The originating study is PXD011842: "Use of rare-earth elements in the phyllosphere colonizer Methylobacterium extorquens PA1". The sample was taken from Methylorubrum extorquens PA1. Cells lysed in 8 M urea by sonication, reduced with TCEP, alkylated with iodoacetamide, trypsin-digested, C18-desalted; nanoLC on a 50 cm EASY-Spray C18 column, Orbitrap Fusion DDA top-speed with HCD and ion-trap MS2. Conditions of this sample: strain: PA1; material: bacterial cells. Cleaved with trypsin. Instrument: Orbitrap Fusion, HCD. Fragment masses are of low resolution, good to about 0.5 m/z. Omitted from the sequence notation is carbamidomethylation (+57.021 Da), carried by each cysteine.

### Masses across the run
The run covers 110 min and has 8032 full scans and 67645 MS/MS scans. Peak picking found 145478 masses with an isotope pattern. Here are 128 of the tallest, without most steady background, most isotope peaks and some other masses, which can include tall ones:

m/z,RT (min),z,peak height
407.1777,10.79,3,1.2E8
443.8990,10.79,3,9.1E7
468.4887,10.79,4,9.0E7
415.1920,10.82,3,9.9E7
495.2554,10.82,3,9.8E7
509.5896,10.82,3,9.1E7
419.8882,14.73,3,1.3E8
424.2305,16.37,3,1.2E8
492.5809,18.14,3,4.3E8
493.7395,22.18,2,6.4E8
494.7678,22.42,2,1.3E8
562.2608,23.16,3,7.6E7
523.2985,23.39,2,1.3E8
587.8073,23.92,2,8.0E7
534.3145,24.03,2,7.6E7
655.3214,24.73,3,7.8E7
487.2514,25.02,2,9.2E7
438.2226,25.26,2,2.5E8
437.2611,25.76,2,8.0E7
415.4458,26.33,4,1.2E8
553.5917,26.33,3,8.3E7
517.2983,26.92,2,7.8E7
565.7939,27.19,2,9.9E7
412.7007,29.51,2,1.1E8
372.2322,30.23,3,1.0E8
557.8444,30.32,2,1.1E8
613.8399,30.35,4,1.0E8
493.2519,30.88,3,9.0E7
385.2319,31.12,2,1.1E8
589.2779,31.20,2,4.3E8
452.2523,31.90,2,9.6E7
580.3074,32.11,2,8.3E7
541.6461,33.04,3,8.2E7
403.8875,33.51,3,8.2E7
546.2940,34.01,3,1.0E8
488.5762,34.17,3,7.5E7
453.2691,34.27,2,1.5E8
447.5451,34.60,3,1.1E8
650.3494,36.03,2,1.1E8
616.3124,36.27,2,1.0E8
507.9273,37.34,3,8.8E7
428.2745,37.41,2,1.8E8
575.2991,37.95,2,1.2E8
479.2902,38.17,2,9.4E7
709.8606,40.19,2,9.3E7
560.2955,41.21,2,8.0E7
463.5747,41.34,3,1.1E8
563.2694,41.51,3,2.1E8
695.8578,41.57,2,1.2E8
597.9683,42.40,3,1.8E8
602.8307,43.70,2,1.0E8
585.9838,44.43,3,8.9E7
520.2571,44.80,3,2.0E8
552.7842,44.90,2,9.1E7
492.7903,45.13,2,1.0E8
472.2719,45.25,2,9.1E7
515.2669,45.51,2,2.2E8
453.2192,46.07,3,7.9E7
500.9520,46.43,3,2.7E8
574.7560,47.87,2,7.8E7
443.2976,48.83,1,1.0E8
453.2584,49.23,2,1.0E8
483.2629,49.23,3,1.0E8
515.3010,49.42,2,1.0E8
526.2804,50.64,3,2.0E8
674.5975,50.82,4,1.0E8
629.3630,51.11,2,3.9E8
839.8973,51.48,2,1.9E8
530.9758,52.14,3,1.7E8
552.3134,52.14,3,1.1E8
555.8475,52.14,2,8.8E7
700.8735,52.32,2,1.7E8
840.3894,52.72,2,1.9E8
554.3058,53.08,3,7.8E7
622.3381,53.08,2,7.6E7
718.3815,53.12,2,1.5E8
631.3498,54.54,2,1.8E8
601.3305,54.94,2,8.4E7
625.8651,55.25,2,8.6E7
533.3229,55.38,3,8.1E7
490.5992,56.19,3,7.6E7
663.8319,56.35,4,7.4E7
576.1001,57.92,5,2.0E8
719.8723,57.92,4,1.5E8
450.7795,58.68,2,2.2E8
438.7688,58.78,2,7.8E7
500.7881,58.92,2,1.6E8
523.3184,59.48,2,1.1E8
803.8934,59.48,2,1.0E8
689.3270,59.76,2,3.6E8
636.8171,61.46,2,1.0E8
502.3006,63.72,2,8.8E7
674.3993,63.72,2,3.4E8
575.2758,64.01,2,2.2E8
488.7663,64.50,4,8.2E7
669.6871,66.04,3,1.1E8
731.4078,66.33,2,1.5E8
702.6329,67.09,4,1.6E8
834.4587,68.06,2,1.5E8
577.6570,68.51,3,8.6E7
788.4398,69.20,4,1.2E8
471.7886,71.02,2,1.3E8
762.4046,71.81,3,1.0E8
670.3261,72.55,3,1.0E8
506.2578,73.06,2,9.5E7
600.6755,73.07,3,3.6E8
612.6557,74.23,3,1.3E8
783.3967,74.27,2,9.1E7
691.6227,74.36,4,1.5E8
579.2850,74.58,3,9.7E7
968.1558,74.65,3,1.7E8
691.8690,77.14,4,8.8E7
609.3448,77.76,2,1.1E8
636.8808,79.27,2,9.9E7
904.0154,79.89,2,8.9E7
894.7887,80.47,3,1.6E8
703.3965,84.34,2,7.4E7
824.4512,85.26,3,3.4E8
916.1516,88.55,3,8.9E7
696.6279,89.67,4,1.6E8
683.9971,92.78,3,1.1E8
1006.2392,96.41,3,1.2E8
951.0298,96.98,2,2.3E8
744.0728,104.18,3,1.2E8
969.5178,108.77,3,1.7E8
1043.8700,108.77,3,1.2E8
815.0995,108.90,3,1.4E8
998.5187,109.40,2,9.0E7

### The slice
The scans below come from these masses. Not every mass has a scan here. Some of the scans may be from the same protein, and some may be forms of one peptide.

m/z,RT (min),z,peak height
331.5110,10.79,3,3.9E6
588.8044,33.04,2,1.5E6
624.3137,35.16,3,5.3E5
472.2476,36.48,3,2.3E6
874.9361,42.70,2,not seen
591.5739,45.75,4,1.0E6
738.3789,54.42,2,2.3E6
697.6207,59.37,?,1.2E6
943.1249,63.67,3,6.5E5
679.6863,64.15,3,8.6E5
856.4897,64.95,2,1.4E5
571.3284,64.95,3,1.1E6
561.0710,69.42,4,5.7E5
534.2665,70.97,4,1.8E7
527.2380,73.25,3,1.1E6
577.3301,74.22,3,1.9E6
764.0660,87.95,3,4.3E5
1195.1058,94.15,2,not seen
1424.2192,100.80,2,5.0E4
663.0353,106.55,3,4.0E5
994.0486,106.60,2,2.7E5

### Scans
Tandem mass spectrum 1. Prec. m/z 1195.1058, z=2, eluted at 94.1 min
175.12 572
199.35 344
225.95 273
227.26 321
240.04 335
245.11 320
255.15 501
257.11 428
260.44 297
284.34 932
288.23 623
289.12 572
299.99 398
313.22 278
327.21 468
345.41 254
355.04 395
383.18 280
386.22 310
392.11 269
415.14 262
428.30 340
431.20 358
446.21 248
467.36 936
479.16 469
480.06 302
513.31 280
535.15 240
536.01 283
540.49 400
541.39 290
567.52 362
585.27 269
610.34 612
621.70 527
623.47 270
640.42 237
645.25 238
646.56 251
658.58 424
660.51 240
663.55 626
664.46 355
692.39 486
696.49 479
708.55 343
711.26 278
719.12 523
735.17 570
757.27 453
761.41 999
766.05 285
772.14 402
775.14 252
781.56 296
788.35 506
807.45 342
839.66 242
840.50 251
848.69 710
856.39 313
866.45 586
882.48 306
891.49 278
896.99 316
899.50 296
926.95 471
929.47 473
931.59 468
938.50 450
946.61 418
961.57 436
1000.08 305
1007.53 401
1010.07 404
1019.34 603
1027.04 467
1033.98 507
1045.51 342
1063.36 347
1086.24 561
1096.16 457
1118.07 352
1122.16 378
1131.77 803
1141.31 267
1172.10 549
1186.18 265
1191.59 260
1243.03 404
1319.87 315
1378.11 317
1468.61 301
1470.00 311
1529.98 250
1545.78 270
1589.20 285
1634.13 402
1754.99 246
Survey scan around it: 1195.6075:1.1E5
Ranked matches:
1) LIGAPANALTGPDEAVYDFADIR - very likely
From: Hydroxysqualene dehydroxylase HpnE (hpnE, A0AAX3WMP7, Methylorubrum extorquens)
Peak labels:
- 175.12: y1
- 288.23: y2
- 899.50: y7
- 227.26: b2
- 284.34: b3
- 708.55: b8
- 1191.59: b13
- 199.35: a2
- 1186.18: prec-H2O 2+

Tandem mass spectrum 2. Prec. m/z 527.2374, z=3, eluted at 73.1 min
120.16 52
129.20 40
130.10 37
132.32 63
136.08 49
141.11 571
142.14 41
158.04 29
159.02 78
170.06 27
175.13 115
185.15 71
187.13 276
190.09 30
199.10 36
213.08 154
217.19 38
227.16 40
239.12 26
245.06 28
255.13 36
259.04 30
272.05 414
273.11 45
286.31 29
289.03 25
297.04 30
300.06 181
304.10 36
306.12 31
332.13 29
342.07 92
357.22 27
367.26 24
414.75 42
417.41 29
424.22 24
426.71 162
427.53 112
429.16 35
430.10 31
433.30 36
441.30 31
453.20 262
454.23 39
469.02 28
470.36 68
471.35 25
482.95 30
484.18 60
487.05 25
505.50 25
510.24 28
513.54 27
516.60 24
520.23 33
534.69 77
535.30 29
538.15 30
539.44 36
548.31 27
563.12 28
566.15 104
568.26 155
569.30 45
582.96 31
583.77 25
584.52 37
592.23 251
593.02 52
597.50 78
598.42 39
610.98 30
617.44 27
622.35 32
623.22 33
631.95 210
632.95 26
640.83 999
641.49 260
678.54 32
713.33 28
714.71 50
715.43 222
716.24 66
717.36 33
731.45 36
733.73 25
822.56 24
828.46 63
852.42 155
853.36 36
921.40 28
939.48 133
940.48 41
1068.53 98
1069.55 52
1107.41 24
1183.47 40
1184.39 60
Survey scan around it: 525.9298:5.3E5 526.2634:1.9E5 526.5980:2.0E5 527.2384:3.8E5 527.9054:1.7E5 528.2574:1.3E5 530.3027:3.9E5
Ranked matches:
1) LWPDESHFDFMR - near certain
From: Protein-export membrane protein SecF (secF, A0A1S1PA29, Methylorubrum extorquens)
Peak labels:
- 175.13: y1
- 306.12: y2
- 453.20: y3
- 568.26: y4
- 715.43: y5
- 852.42: y6
- 426.71: y6 2+
- 939.48: y7
- 470.36: y7 2+
- 1068.53: y8
- 1183.47: y9
- 592.23: y9 2+
- 640.83: y10 2+
- 300.06: b2
- 631.95: y10-H2O 2+
- 272.05: a2
- 120.16: immonium F
- 159.02: immonium W
- 454.23: y3 isotope
- 569.30: y4 isotope
- 716.24: y5 isotope
- 853.36: y6 isotope
- 940.48: y7 isotope
- 1069.55: y8 isotope

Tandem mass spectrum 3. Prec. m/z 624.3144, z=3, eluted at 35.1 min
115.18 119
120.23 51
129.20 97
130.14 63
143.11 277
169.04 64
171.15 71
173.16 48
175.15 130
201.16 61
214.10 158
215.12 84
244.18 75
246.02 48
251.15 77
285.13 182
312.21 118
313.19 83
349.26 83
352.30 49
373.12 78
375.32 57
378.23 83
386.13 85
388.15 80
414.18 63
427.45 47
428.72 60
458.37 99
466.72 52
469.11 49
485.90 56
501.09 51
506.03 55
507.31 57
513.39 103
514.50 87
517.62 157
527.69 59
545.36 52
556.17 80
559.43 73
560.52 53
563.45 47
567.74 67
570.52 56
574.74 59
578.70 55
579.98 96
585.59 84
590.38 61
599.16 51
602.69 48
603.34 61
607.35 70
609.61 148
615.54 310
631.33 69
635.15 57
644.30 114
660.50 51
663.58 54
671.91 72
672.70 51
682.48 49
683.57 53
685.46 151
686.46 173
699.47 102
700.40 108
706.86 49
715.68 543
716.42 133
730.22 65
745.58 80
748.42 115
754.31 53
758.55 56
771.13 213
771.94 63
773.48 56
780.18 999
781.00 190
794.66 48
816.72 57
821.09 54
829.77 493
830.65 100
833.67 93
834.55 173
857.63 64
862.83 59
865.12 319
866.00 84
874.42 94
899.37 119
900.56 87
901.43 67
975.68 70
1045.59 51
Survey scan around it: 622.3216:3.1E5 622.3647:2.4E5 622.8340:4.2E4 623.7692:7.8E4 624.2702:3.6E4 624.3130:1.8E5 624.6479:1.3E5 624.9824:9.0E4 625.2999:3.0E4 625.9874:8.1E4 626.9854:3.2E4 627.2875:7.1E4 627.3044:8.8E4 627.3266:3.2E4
Ranked matches:
1) AAAVESLSERGDPAEAAAR - near certain
From: Threonylcarbamoyl-AMP synthase (TK0001_1353, A0A2N9AKS6, Methylorubrum extorquens)
Peak labels:
- 175.15: y1
- 685.46: y7
- 507.31: y10 2+
- 615.54: y12 2+
- 671.91: y13 2+
- 715.68: y14 2+
- 780.18: y15 2+
- 829.77: y16 2+
- 865.12: y17 2+
- 143.11: b2
- 214.10: b3
- 115.18: a2

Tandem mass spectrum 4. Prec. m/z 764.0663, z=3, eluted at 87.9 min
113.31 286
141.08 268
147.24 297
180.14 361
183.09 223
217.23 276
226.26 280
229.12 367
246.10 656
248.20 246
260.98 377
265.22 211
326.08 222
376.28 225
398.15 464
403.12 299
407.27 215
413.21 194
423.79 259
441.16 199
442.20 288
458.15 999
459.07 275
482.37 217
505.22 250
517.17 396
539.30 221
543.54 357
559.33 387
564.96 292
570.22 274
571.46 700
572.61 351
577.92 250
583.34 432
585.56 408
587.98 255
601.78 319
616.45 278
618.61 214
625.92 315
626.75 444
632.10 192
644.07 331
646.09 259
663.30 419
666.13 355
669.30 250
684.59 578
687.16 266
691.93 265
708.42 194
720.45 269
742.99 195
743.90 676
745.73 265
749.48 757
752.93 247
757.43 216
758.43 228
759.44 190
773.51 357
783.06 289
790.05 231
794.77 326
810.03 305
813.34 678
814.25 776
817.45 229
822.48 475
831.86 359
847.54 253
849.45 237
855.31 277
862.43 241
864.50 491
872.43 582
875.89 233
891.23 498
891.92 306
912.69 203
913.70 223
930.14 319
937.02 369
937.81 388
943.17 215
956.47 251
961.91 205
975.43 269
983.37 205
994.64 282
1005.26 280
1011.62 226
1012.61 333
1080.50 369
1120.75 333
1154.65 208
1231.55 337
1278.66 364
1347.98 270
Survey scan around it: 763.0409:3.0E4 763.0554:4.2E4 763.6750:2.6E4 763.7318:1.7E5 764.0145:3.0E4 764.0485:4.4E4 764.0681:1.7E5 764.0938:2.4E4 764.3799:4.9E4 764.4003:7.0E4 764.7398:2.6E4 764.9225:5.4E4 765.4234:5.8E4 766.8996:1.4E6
Ranked matches: unknown

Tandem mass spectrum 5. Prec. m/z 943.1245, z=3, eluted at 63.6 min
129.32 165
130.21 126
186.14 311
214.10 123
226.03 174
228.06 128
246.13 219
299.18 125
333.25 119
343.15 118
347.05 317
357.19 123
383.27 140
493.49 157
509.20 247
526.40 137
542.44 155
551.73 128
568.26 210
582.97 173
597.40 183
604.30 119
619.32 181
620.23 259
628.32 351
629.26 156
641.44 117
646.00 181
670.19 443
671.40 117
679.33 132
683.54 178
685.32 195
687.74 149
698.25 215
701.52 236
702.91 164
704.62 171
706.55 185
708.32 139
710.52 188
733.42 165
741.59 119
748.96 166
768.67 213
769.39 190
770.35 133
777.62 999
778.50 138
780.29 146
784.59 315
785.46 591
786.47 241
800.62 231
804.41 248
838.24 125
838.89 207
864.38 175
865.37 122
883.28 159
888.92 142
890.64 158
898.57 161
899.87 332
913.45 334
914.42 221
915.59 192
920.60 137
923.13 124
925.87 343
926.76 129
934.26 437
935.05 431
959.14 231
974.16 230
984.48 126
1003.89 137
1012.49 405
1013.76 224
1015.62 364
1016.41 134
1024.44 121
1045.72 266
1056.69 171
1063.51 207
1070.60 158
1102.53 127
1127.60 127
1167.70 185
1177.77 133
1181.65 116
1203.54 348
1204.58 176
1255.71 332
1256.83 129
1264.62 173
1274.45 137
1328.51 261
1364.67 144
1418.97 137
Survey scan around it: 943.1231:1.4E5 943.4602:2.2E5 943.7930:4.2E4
Ranked matches:
1) KIAEDIENVGGEINAATSTESTSYTAR - near certain
From: Putative protease (TK0001_2476, A0A2N9AP08, Methylorubrum extorquens)
Peak labels:
- 246.13: y2
- 347.05: y3
- 597.40: y5
- 698.25: y6
- 785.46: y7
- 1102.53: y10
- 1203.54: y11
- 1274.45: y12
- 670.19: b6
- 913.45: b8
- 1012.49: b9
- 1255.71: b12
- 628.32: b12 2+
- 777.62: b15 2+
- 1056.69: b21-H2O 2+
- 214.10: a2
- 786.47: y7 isotope
- 1204.58: y11 isotope
- 1256.83: b12 isotope

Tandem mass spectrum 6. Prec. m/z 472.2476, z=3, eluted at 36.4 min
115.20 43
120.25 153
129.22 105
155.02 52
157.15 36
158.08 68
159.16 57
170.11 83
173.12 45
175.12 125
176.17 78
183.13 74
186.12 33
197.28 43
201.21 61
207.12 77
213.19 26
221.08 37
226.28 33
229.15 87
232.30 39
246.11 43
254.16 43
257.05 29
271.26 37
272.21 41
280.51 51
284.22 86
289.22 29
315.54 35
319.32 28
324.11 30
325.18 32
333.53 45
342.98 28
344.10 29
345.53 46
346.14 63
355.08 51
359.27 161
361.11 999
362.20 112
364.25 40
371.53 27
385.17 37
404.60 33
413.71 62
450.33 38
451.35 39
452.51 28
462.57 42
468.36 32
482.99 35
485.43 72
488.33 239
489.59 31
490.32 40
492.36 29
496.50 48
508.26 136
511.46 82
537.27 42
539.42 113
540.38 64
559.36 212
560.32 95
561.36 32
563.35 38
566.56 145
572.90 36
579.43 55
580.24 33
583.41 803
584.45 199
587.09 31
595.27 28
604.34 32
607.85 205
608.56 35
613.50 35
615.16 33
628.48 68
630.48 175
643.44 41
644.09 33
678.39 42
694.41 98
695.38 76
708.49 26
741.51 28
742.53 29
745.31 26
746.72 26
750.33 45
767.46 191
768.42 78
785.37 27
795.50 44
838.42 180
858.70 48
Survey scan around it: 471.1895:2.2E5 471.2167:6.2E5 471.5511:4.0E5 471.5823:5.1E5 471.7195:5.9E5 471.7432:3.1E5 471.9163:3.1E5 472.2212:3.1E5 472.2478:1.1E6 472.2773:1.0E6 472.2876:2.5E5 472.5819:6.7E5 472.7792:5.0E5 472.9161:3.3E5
Ranked matches:
1) EAAERLDAAELAR - near certain
From: Putative protease (TK0001_2476, A0A2N9AP08, Methylorubrum extorquens)
Peak labels:
- 175.12: y1
- 246.11: y2
- 359.27: y3
- 488.33: y4
- 559.36: y5
- 630.48: y6
- 508.26: y9 2+
- 607.85: y11 2+
- 272.21: b3
- 785.37: b7
- 229.15: y2-NH3
- 183.13: b2-H2O
- 254.16: b3-H2O
- 838.42: b8-H2O
- 173.12: a2
- 560.32: y5 isotope

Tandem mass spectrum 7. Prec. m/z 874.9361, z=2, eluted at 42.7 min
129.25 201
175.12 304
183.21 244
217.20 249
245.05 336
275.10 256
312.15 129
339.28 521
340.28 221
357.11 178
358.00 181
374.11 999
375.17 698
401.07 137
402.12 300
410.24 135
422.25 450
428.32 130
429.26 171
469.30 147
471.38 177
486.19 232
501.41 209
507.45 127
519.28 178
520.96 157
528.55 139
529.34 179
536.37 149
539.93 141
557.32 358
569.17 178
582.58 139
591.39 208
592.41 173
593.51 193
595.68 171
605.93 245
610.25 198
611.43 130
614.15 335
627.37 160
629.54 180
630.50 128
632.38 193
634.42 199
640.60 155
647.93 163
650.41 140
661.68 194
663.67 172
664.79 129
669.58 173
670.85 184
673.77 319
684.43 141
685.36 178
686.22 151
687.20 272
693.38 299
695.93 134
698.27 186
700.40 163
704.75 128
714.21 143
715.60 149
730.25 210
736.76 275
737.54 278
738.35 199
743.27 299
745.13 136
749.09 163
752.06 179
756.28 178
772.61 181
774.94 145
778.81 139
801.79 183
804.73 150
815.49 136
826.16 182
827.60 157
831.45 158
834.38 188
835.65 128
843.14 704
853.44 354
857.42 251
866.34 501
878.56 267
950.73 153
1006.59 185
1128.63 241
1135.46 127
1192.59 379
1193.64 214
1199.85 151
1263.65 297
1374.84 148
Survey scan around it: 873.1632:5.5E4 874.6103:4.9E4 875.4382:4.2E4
Ranked matches:
1) FPLQAGEQGQTAVM[+15.9949]QK - near certain
From: Protein-export membrane protein SecF (secF, A0A1S1PA29, Methylorubrum extorquens)
Peak labels:
- 275.10: y2
- 422.25: y3
- 693.38: y6
- 878.56: y8
- 1006.59: y9
- 1135.46: y10
- 1192.59: y11
- 1263.65: y12
- 632.38: y12 2+
- 245.05: b2
- 486.19: b4
- 557.32: b5
- 614.15: b6
- 743.27: b7
- 469.30: b4-NH3
- 853.44: b8-H2O
- 217.20: a2
- 529.34: a5
- 866.34: prec-H2O 2+
- 1193.64: y11 isotope

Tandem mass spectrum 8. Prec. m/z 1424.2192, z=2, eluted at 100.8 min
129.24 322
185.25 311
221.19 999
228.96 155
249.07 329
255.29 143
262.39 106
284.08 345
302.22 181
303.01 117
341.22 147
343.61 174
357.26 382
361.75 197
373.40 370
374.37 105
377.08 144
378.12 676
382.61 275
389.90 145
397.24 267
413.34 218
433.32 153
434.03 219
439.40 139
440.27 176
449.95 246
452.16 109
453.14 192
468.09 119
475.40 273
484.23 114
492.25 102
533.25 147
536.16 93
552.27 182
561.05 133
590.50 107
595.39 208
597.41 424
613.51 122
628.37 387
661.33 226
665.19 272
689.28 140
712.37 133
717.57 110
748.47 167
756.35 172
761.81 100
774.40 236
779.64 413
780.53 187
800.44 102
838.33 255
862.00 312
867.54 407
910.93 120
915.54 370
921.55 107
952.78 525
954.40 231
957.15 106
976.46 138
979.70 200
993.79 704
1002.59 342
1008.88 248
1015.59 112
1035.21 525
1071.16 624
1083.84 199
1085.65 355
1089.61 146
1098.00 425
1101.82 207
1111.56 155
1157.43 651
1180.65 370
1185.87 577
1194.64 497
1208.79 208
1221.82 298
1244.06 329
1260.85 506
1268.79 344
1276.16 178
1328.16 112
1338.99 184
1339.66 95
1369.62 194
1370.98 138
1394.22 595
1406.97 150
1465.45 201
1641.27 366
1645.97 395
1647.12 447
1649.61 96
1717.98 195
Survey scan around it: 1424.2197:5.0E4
Ranked matches:
1) TFELPEGEVTVFETGEGGPAAEVQLLK - very likely
From: Ring-cleaving dioxygenase (KEC54_13105, A0AAX3WPD1, Methylorubrum extorquens)
Peak labels:
- 373.40: y3
- 800.44: y7
- 1268.79: y13
- 1369.62: y14
- 1645.97: y16
- 249.07: b2
- 378.12: b3
- 717.57: b6
- 774.40: b7
- 1002.59: b9
- 129.24: y1-H2O
- 756.35: b7-H2O
- 1085.65: b10-H2O
- 221.19: a2
- 374.37: y3 isotope
- 1647.12: y16 isotope

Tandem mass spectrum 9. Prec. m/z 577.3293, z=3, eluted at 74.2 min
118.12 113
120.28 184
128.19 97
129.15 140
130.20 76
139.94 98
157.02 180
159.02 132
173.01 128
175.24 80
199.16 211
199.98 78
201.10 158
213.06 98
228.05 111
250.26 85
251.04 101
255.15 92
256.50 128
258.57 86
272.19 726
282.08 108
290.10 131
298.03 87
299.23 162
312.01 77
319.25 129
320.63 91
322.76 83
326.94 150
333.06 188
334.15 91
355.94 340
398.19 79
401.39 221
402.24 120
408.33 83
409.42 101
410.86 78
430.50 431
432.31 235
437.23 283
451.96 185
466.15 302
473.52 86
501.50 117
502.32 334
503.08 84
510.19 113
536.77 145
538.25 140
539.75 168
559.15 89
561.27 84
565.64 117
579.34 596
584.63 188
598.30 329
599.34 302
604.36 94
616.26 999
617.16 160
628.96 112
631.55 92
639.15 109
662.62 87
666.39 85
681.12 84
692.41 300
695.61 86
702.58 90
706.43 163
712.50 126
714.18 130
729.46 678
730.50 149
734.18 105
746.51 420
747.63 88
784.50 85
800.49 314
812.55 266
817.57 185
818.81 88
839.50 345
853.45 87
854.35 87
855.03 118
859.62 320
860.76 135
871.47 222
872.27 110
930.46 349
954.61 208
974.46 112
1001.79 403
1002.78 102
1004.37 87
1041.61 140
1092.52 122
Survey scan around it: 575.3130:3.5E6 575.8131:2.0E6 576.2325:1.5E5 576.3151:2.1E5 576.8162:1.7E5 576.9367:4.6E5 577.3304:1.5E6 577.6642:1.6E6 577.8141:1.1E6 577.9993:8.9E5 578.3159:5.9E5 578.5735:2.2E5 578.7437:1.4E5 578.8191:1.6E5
Ranked matches:
1) LWHPVLLAALNTEPR - near certain
From: Hydroxysqualene dehydroxylase HpnE (hpnE, A0AAX3WMP7, Methylorubrum extorquens)
Peak labels:
- 175.24: y1
- 272.19: y2
- 502.32: y4
- 616.26: y5
- 729.46: y6
- 800.49: y7
- 871.47: y8
- 437.23: b3
- 746.51: b6
- 859.62: b7
- 430.50: b7 2+
- 466.15: b8 2+
- 1001.79: b9
- 501.50: b9 2+
- 255.15: y2-NH3
- 617.16: y5 isotope
- 730.50: y6 isotope
- 747.63: b6 isotope
- 860.76: b7 isotope
- 1002.78: b9 isotope

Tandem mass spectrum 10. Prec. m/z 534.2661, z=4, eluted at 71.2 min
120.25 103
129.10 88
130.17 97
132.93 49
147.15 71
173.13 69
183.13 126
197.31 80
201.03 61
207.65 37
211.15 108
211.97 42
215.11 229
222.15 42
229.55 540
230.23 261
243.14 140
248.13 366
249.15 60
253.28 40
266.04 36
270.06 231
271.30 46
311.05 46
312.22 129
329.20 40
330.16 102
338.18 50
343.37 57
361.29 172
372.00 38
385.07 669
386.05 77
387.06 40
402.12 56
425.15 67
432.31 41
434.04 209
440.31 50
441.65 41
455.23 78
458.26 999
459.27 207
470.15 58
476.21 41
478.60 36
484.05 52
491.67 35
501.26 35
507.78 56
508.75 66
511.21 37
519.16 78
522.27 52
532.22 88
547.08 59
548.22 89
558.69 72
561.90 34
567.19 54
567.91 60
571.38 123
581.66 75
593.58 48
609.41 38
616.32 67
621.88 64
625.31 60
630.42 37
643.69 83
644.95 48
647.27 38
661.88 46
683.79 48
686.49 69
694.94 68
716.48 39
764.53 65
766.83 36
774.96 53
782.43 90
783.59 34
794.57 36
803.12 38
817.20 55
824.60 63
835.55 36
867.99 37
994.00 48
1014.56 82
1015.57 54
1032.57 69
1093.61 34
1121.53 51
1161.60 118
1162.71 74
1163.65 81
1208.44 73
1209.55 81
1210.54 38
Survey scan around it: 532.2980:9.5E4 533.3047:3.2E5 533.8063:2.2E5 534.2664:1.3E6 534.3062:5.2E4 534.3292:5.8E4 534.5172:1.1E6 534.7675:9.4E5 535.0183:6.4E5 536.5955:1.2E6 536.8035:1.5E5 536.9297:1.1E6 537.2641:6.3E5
Ranked matches: no reliable match

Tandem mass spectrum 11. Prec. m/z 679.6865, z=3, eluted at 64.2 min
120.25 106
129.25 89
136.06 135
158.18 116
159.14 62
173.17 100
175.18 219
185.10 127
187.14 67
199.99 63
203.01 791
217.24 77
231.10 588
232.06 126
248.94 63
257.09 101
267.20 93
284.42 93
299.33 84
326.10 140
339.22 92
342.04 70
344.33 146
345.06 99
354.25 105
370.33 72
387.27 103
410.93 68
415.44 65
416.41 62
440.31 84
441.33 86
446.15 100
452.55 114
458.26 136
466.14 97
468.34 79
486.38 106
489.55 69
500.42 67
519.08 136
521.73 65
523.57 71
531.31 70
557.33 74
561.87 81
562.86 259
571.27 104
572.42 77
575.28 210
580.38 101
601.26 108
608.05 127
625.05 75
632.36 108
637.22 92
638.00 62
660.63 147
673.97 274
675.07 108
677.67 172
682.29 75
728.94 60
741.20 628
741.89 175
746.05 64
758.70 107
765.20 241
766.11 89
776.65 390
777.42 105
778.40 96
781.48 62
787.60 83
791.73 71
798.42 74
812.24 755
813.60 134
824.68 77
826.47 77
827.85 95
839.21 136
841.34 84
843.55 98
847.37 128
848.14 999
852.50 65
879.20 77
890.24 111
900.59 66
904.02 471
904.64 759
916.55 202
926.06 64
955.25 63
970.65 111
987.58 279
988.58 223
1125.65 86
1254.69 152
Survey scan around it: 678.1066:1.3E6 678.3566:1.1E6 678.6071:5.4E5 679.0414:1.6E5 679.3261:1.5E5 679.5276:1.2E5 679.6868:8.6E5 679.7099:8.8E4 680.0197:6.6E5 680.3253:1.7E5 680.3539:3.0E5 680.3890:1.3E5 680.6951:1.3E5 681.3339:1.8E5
Ranked matches:
1) MVLAAAGAVEHAEIVEAAER - near certain
From: Putative protease (TK0001_2476, A0A2N9AP08, Methylorubrum extorquens)
Peak labels:
- 175.18: y1
- 446.15: y4
- 575.28: y5
- 916.55: y8
- 987.58: y9
- 562.86: y10 2+
- 741.20: y14 2+
- 776.65: y15 2+
- 812.24: y16 2+
- 847.37: y17 2+
- 904.02: y18 2+
- 231.10: b2
- 344.33: b3
- 415.44: b4
- 486.38: b5
- 158.18: y1-NH3
- 468.34: b5-H2O
- 203.01: a2
- 787.60: y7 or b16-H2O 2+
- 988.58: y9 isotope

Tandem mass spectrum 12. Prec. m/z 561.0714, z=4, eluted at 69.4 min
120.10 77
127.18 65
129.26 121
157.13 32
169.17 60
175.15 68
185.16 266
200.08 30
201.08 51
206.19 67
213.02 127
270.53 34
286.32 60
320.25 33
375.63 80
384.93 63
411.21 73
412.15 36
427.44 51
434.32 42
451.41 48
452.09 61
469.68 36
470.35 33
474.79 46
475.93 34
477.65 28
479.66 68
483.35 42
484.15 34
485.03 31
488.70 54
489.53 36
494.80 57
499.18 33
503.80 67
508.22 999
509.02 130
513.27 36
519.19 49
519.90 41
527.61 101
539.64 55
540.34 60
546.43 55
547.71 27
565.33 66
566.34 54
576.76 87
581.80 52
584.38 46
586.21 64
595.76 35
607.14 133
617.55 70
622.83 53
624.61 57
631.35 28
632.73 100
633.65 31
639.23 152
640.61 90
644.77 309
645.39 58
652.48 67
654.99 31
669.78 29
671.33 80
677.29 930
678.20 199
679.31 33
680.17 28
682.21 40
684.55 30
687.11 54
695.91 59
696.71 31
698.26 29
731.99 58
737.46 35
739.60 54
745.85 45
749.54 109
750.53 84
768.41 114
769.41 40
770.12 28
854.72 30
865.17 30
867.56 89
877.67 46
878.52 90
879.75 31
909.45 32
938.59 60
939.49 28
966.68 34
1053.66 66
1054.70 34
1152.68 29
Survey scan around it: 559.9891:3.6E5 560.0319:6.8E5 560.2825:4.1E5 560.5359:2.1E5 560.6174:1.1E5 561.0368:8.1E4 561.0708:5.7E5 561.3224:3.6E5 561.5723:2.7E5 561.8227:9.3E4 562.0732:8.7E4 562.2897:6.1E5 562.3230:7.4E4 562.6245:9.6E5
Ranked matches:
1) VIPPQELIAKVDAVEVEHVR - near certain
From: Putative protease (TK0001_2476, A0A2N9AP08, Methylorubrum extorquens)
Peak labels:
- 175.15: y1
- 411.21: y3
- 540.34: y4
- 639.23: y5
- 768.41: y6
- 867.56: y7
- 938.59: y8
- 527.61: y9 2+
- 1152.68: y10
- 576.76: y10 2+
- 640.61: y11 2+
- 644.77: y17 3+
- 677.29: y18 3+
- 213.02: b2
- 185.16: a2
- 749.54: a7
- 769.41: y6 isotope
- 939.49: y8 isotope

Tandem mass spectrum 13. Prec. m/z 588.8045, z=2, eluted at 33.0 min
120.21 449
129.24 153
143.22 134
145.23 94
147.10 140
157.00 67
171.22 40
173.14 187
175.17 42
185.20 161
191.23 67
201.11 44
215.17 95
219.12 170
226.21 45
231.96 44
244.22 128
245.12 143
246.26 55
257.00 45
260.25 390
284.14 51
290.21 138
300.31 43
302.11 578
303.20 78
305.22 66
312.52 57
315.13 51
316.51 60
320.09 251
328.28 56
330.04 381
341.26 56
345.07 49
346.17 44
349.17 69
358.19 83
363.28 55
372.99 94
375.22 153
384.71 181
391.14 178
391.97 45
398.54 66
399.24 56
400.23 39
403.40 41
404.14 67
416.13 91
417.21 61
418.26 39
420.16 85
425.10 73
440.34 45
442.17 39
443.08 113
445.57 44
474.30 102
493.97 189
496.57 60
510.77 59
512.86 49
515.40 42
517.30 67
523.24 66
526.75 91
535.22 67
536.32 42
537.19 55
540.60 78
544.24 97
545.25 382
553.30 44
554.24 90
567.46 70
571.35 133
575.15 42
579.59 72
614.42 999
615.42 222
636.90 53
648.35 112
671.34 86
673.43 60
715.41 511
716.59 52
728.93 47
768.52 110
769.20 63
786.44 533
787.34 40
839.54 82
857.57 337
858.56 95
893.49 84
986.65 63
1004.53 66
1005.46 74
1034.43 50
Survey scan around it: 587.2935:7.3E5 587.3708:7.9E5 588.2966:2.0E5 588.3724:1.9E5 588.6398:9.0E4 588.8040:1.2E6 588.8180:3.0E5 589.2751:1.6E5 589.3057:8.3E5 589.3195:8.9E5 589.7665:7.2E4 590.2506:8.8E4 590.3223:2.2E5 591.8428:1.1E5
Ranked matches:
1) ATFAATPAEAAR - near certain
From: Hydroxysqualene dehydroxylase HpnE (hpnE, A0AAX3WMP7, Methylorubrum extorquens)
Peak labels:
- 175.17: y1
- 517.30: y5
- 614.42: y6
- 715.41: y7
- 358.19: y7 2+
- 786.44: y8
- 857.57: y9
- 1004.53: y10
- 173.14: b2
- 320.09: b3
- 391.14: b4
- 768.52: y8-H2O
- 839.54: y9-H2O
- 302.11: b3-H2O
- 545.25: b6-H2O
- 145.23: a2
- 363.28: a4
- 120.21: immonium F
- 391.97: b4 isotope
- 615.42: y6 isotope
- 716.59: y7 isotope
- 787.34: y8 isotope
- 858.56: y9 isotope

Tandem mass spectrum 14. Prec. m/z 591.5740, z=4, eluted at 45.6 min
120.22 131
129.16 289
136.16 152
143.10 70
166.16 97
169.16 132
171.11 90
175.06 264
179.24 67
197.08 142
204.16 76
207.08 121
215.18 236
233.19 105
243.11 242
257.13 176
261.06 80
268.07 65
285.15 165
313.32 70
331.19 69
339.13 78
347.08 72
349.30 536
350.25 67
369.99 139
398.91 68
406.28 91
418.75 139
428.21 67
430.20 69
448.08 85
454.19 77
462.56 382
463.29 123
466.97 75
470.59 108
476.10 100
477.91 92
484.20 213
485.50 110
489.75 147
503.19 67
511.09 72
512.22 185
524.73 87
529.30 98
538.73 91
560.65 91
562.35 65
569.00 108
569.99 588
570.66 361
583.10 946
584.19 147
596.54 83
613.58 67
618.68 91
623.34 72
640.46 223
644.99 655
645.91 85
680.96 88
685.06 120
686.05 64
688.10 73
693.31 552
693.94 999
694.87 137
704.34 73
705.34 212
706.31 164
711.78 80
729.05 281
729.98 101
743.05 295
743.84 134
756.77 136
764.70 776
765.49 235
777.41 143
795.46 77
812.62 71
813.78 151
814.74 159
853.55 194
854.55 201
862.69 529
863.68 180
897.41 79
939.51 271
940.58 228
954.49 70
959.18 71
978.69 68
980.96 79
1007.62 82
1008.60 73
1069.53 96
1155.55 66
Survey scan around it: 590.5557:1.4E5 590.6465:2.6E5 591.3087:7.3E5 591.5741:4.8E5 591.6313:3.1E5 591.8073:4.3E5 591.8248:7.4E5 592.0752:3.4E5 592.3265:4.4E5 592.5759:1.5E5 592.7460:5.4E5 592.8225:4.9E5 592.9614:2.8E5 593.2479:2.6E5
Ranked matches:
1) HFGGLKPVAAPPAVAGVYGGGERR - near certain
From: Putative protease (TK0001_2476, A0A2N9AP08, Methylorubrum extorquens)
Peak labels:
- 175.06: y1
- 331.19: y2
- 166.16: y2 2+
- 596.54: y12 2+
- 644.99: y13 2+
- 693.31: y14 2+
- 462.56: y14 3+
- 729.05: y15 2+
- 764.70: y16 2+
- 813.78: y17 2+
- 862.69: y18 2+
- 743.05: y23 3+
- 285.15: b2
- 143.10: b2 2+
- 512.22: b5
- 640.46: b6
- 418.75: b8 2+
- 454.19: b9 2+
- 978.69: b10
- 489.75: b10 2+
- 623.34: b6-NH3
- 257.13: a2 or b5 2+
- 120.22: immonium F
- 136.16: immonium Y

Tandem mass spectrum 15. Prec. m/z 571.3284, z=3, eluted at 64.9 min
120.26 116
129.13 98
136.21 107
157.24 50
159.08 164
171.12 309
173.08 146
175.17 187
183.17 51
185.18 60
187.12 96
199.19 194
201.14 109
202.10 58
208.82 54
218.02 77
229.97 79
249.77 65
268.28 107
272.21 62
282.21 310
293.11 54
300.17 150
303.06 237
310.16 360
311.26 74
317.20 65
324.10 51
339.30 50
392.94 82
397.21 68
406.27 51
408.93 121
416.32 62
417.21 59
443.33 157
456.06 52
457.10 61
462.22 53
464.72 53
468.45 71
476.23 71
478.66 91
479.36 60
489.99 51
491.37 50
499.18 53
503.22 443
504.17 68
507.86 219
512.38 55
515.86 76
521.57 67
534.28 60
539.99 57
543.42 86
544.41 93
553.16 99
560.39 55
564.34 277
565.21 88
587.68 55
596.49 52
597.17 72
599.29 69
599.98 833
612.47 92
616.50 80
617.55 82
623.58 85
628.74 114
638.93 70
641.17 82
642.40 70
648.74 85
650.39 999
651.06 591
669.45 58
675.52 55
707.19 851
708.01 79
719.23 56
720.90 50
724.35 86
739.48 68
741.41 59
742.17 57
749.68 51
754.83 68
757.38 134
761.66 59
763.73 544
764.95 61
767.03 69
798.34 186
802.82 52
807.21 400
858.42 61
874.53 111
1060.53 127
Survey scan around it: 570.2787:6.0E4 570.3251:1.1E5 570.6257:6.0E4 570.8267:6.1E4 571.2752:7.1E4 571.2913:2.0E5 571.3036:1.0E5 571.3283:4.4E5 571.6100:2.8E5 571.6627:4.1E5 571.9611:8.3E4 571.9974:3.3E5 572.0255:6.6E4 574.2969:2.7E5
Ranked matches:
1) VSLLTALETPGGRIER - near certain
From: Putative protease (TK0001_2476, A0A2N9AP08, Methylorubrum extorquens)
Peak labels:
- 175.17: y1
- 392.94: y7 2+
- 443.33: y8 2+
- 507.86: y9 2+
- 564.34: y10 2+
- 599.98: y11 2+
- 650.39: y12 2+
- 707.19: y13 2+
- 763.73: y14 2+
- 807.21: y15 2+
- 187.12: b2
- 300.17: b3
- 648.74: b13 2+
- 282.21: b3-H2O
- 159.08: a2
- 272.21: a3

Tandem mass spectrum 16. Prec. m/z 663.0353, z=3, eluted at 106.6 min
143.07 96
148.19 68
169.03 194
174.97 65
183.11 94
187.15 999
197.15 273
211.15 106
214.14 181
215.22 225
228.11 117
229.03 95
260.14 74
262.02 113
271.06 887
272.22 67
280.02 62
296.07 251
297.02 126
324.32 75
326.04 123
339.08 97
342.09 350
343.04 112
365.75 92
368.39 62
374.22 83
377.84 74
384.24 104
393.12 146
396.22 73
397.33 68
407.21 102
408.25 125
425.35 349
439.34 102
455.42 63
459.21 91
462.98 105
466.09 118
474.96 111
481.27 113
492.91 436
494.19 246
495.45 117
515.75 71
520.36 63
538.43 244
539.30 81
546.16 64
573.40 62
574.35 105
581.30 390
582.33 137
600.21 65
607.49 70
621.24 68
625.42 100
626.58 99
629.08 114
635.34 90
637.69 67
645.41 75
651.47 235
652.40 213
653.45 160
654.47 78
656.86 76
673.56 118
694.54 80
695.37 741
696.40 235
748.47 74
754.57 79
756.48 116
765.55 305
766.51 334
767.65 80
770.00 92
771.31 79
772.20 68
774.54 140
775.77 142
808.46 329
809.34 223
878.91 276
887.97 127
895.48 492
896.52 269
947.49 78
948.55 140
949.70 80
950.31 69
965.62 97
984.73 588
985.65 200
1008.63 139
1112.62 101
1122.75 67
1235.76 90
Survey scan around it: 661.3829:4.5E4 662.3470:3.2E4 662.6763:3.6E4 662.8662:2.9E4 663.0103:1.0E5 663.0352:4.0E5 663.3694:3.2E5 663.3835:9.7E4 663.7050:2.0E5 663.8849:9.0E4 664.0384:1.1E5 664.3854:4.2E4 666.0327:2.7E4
Ranked matches:
1) TIPVVELLNLSINSTMSR - near certain
From: Protein-export membrane protein SecF (secF, A0A1S1PA29, Methylorubrum extorquens)
Peak labels:
- 393.12: y3
- 494.19: y4
- 581.30: y5
- 695.37: y6
- 808.46: y7
- 895.48: y8
- 1008.63: y9
- 1122.75: y10
- 1235.76: y11
- 215.22: b2
- 187.15: a2
- 197.15: b2-H2O or y3 2+
- 582.33: y5 isotope
- 696.40: y6 isotope
- 809.34: y7 isotope
- 896.52: y8 isotope

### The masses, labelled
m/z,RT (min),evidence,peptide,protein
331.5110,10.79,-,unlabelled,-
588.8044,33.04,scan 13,ATFAATPAEAAR,hpnE
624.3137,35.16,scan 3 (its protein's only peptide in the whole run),AAAVESLSERGDPAEAAAR,Threonylcarbamoyl-AMP synthase (A0A2N9AKS6) (rests on one peptide)
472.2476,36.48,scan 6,EAAERLDAAELAR,Putative protease (A0A2N9AP08)
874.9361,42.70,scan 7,FPLQAGEQGQTAVM[+15.9949]QK,secF
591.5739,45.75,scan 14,HFGGLKPVAAPPAVAGVYGGGERR,Putative protease (A0A2N9AP08)
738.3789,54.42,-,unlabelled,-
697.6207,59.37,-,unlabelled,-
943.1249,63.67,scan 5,KIAEDIENVGGEINAATSTESTSYTAR,Putative protease (A0A2N9AP08)
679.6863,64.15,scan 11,MVLAAAGAVEHAEIVEAAER,Putative protease (A0A2N9AP08)
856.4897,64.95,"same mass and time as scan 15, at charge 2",VSLLTALETPGGRIER,Putative protease (A0A2N9AP08)
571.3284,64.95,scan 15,VSLLTALETPGGRIER,Putative protease (A0A2N9AP08)
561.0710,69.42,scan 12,VIPPQELIAKVDAVEVEHVR,Putative protease (A0A2N9AP08)
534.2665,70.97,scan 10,unlabelled,-
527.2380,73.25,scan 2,LWPDESHFDFMR,secF
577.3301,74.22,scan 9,LWHPVLLAALNTEPR,hpnE
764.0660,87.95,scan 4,unlabelled,-
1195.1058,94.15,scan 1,LIGAPANALTGPDEAVYDFADIR,hpnE
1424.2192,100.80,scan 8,TFELPEGEVTVFETGEGGPAAEVQLLK,Ring-cleaving dioxygenase (A0AAX3WPD1)
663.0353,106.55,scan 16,TIPVVELLNLSINSTMSR,secF
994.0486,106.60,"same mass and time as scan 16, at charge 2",TIPVVELLNLSINSTMSR,secF

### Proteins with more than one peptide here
- Scans 1, 9 and 13: 3 peptides of Hydroxysqualene dehydroxylase HpnE (hpnE, A0AAX3WMP7, Methylorubrum extorquens). These scans cover residues 73-95, 163-177 and 367-378 of its 433 residues.
- Scans 2, 7 and 16: 3 peptides of Protein-export membrane protein SecF (secF, A0A1S1PA29, Methylorubrum extorquens). These scans cover residues 6-17, 96-111 and 224-241 of its 314 residues.
- Scans 5, 6, 11, 12, 14 and 15: 6 peptides of Putative protease (TK0001_2476, A0A2N9AP08, Methylorubrum extorquens). These scans cover residues 75-101, 196-239, 332-344, 351-366 and 377-396 of its 431 residues.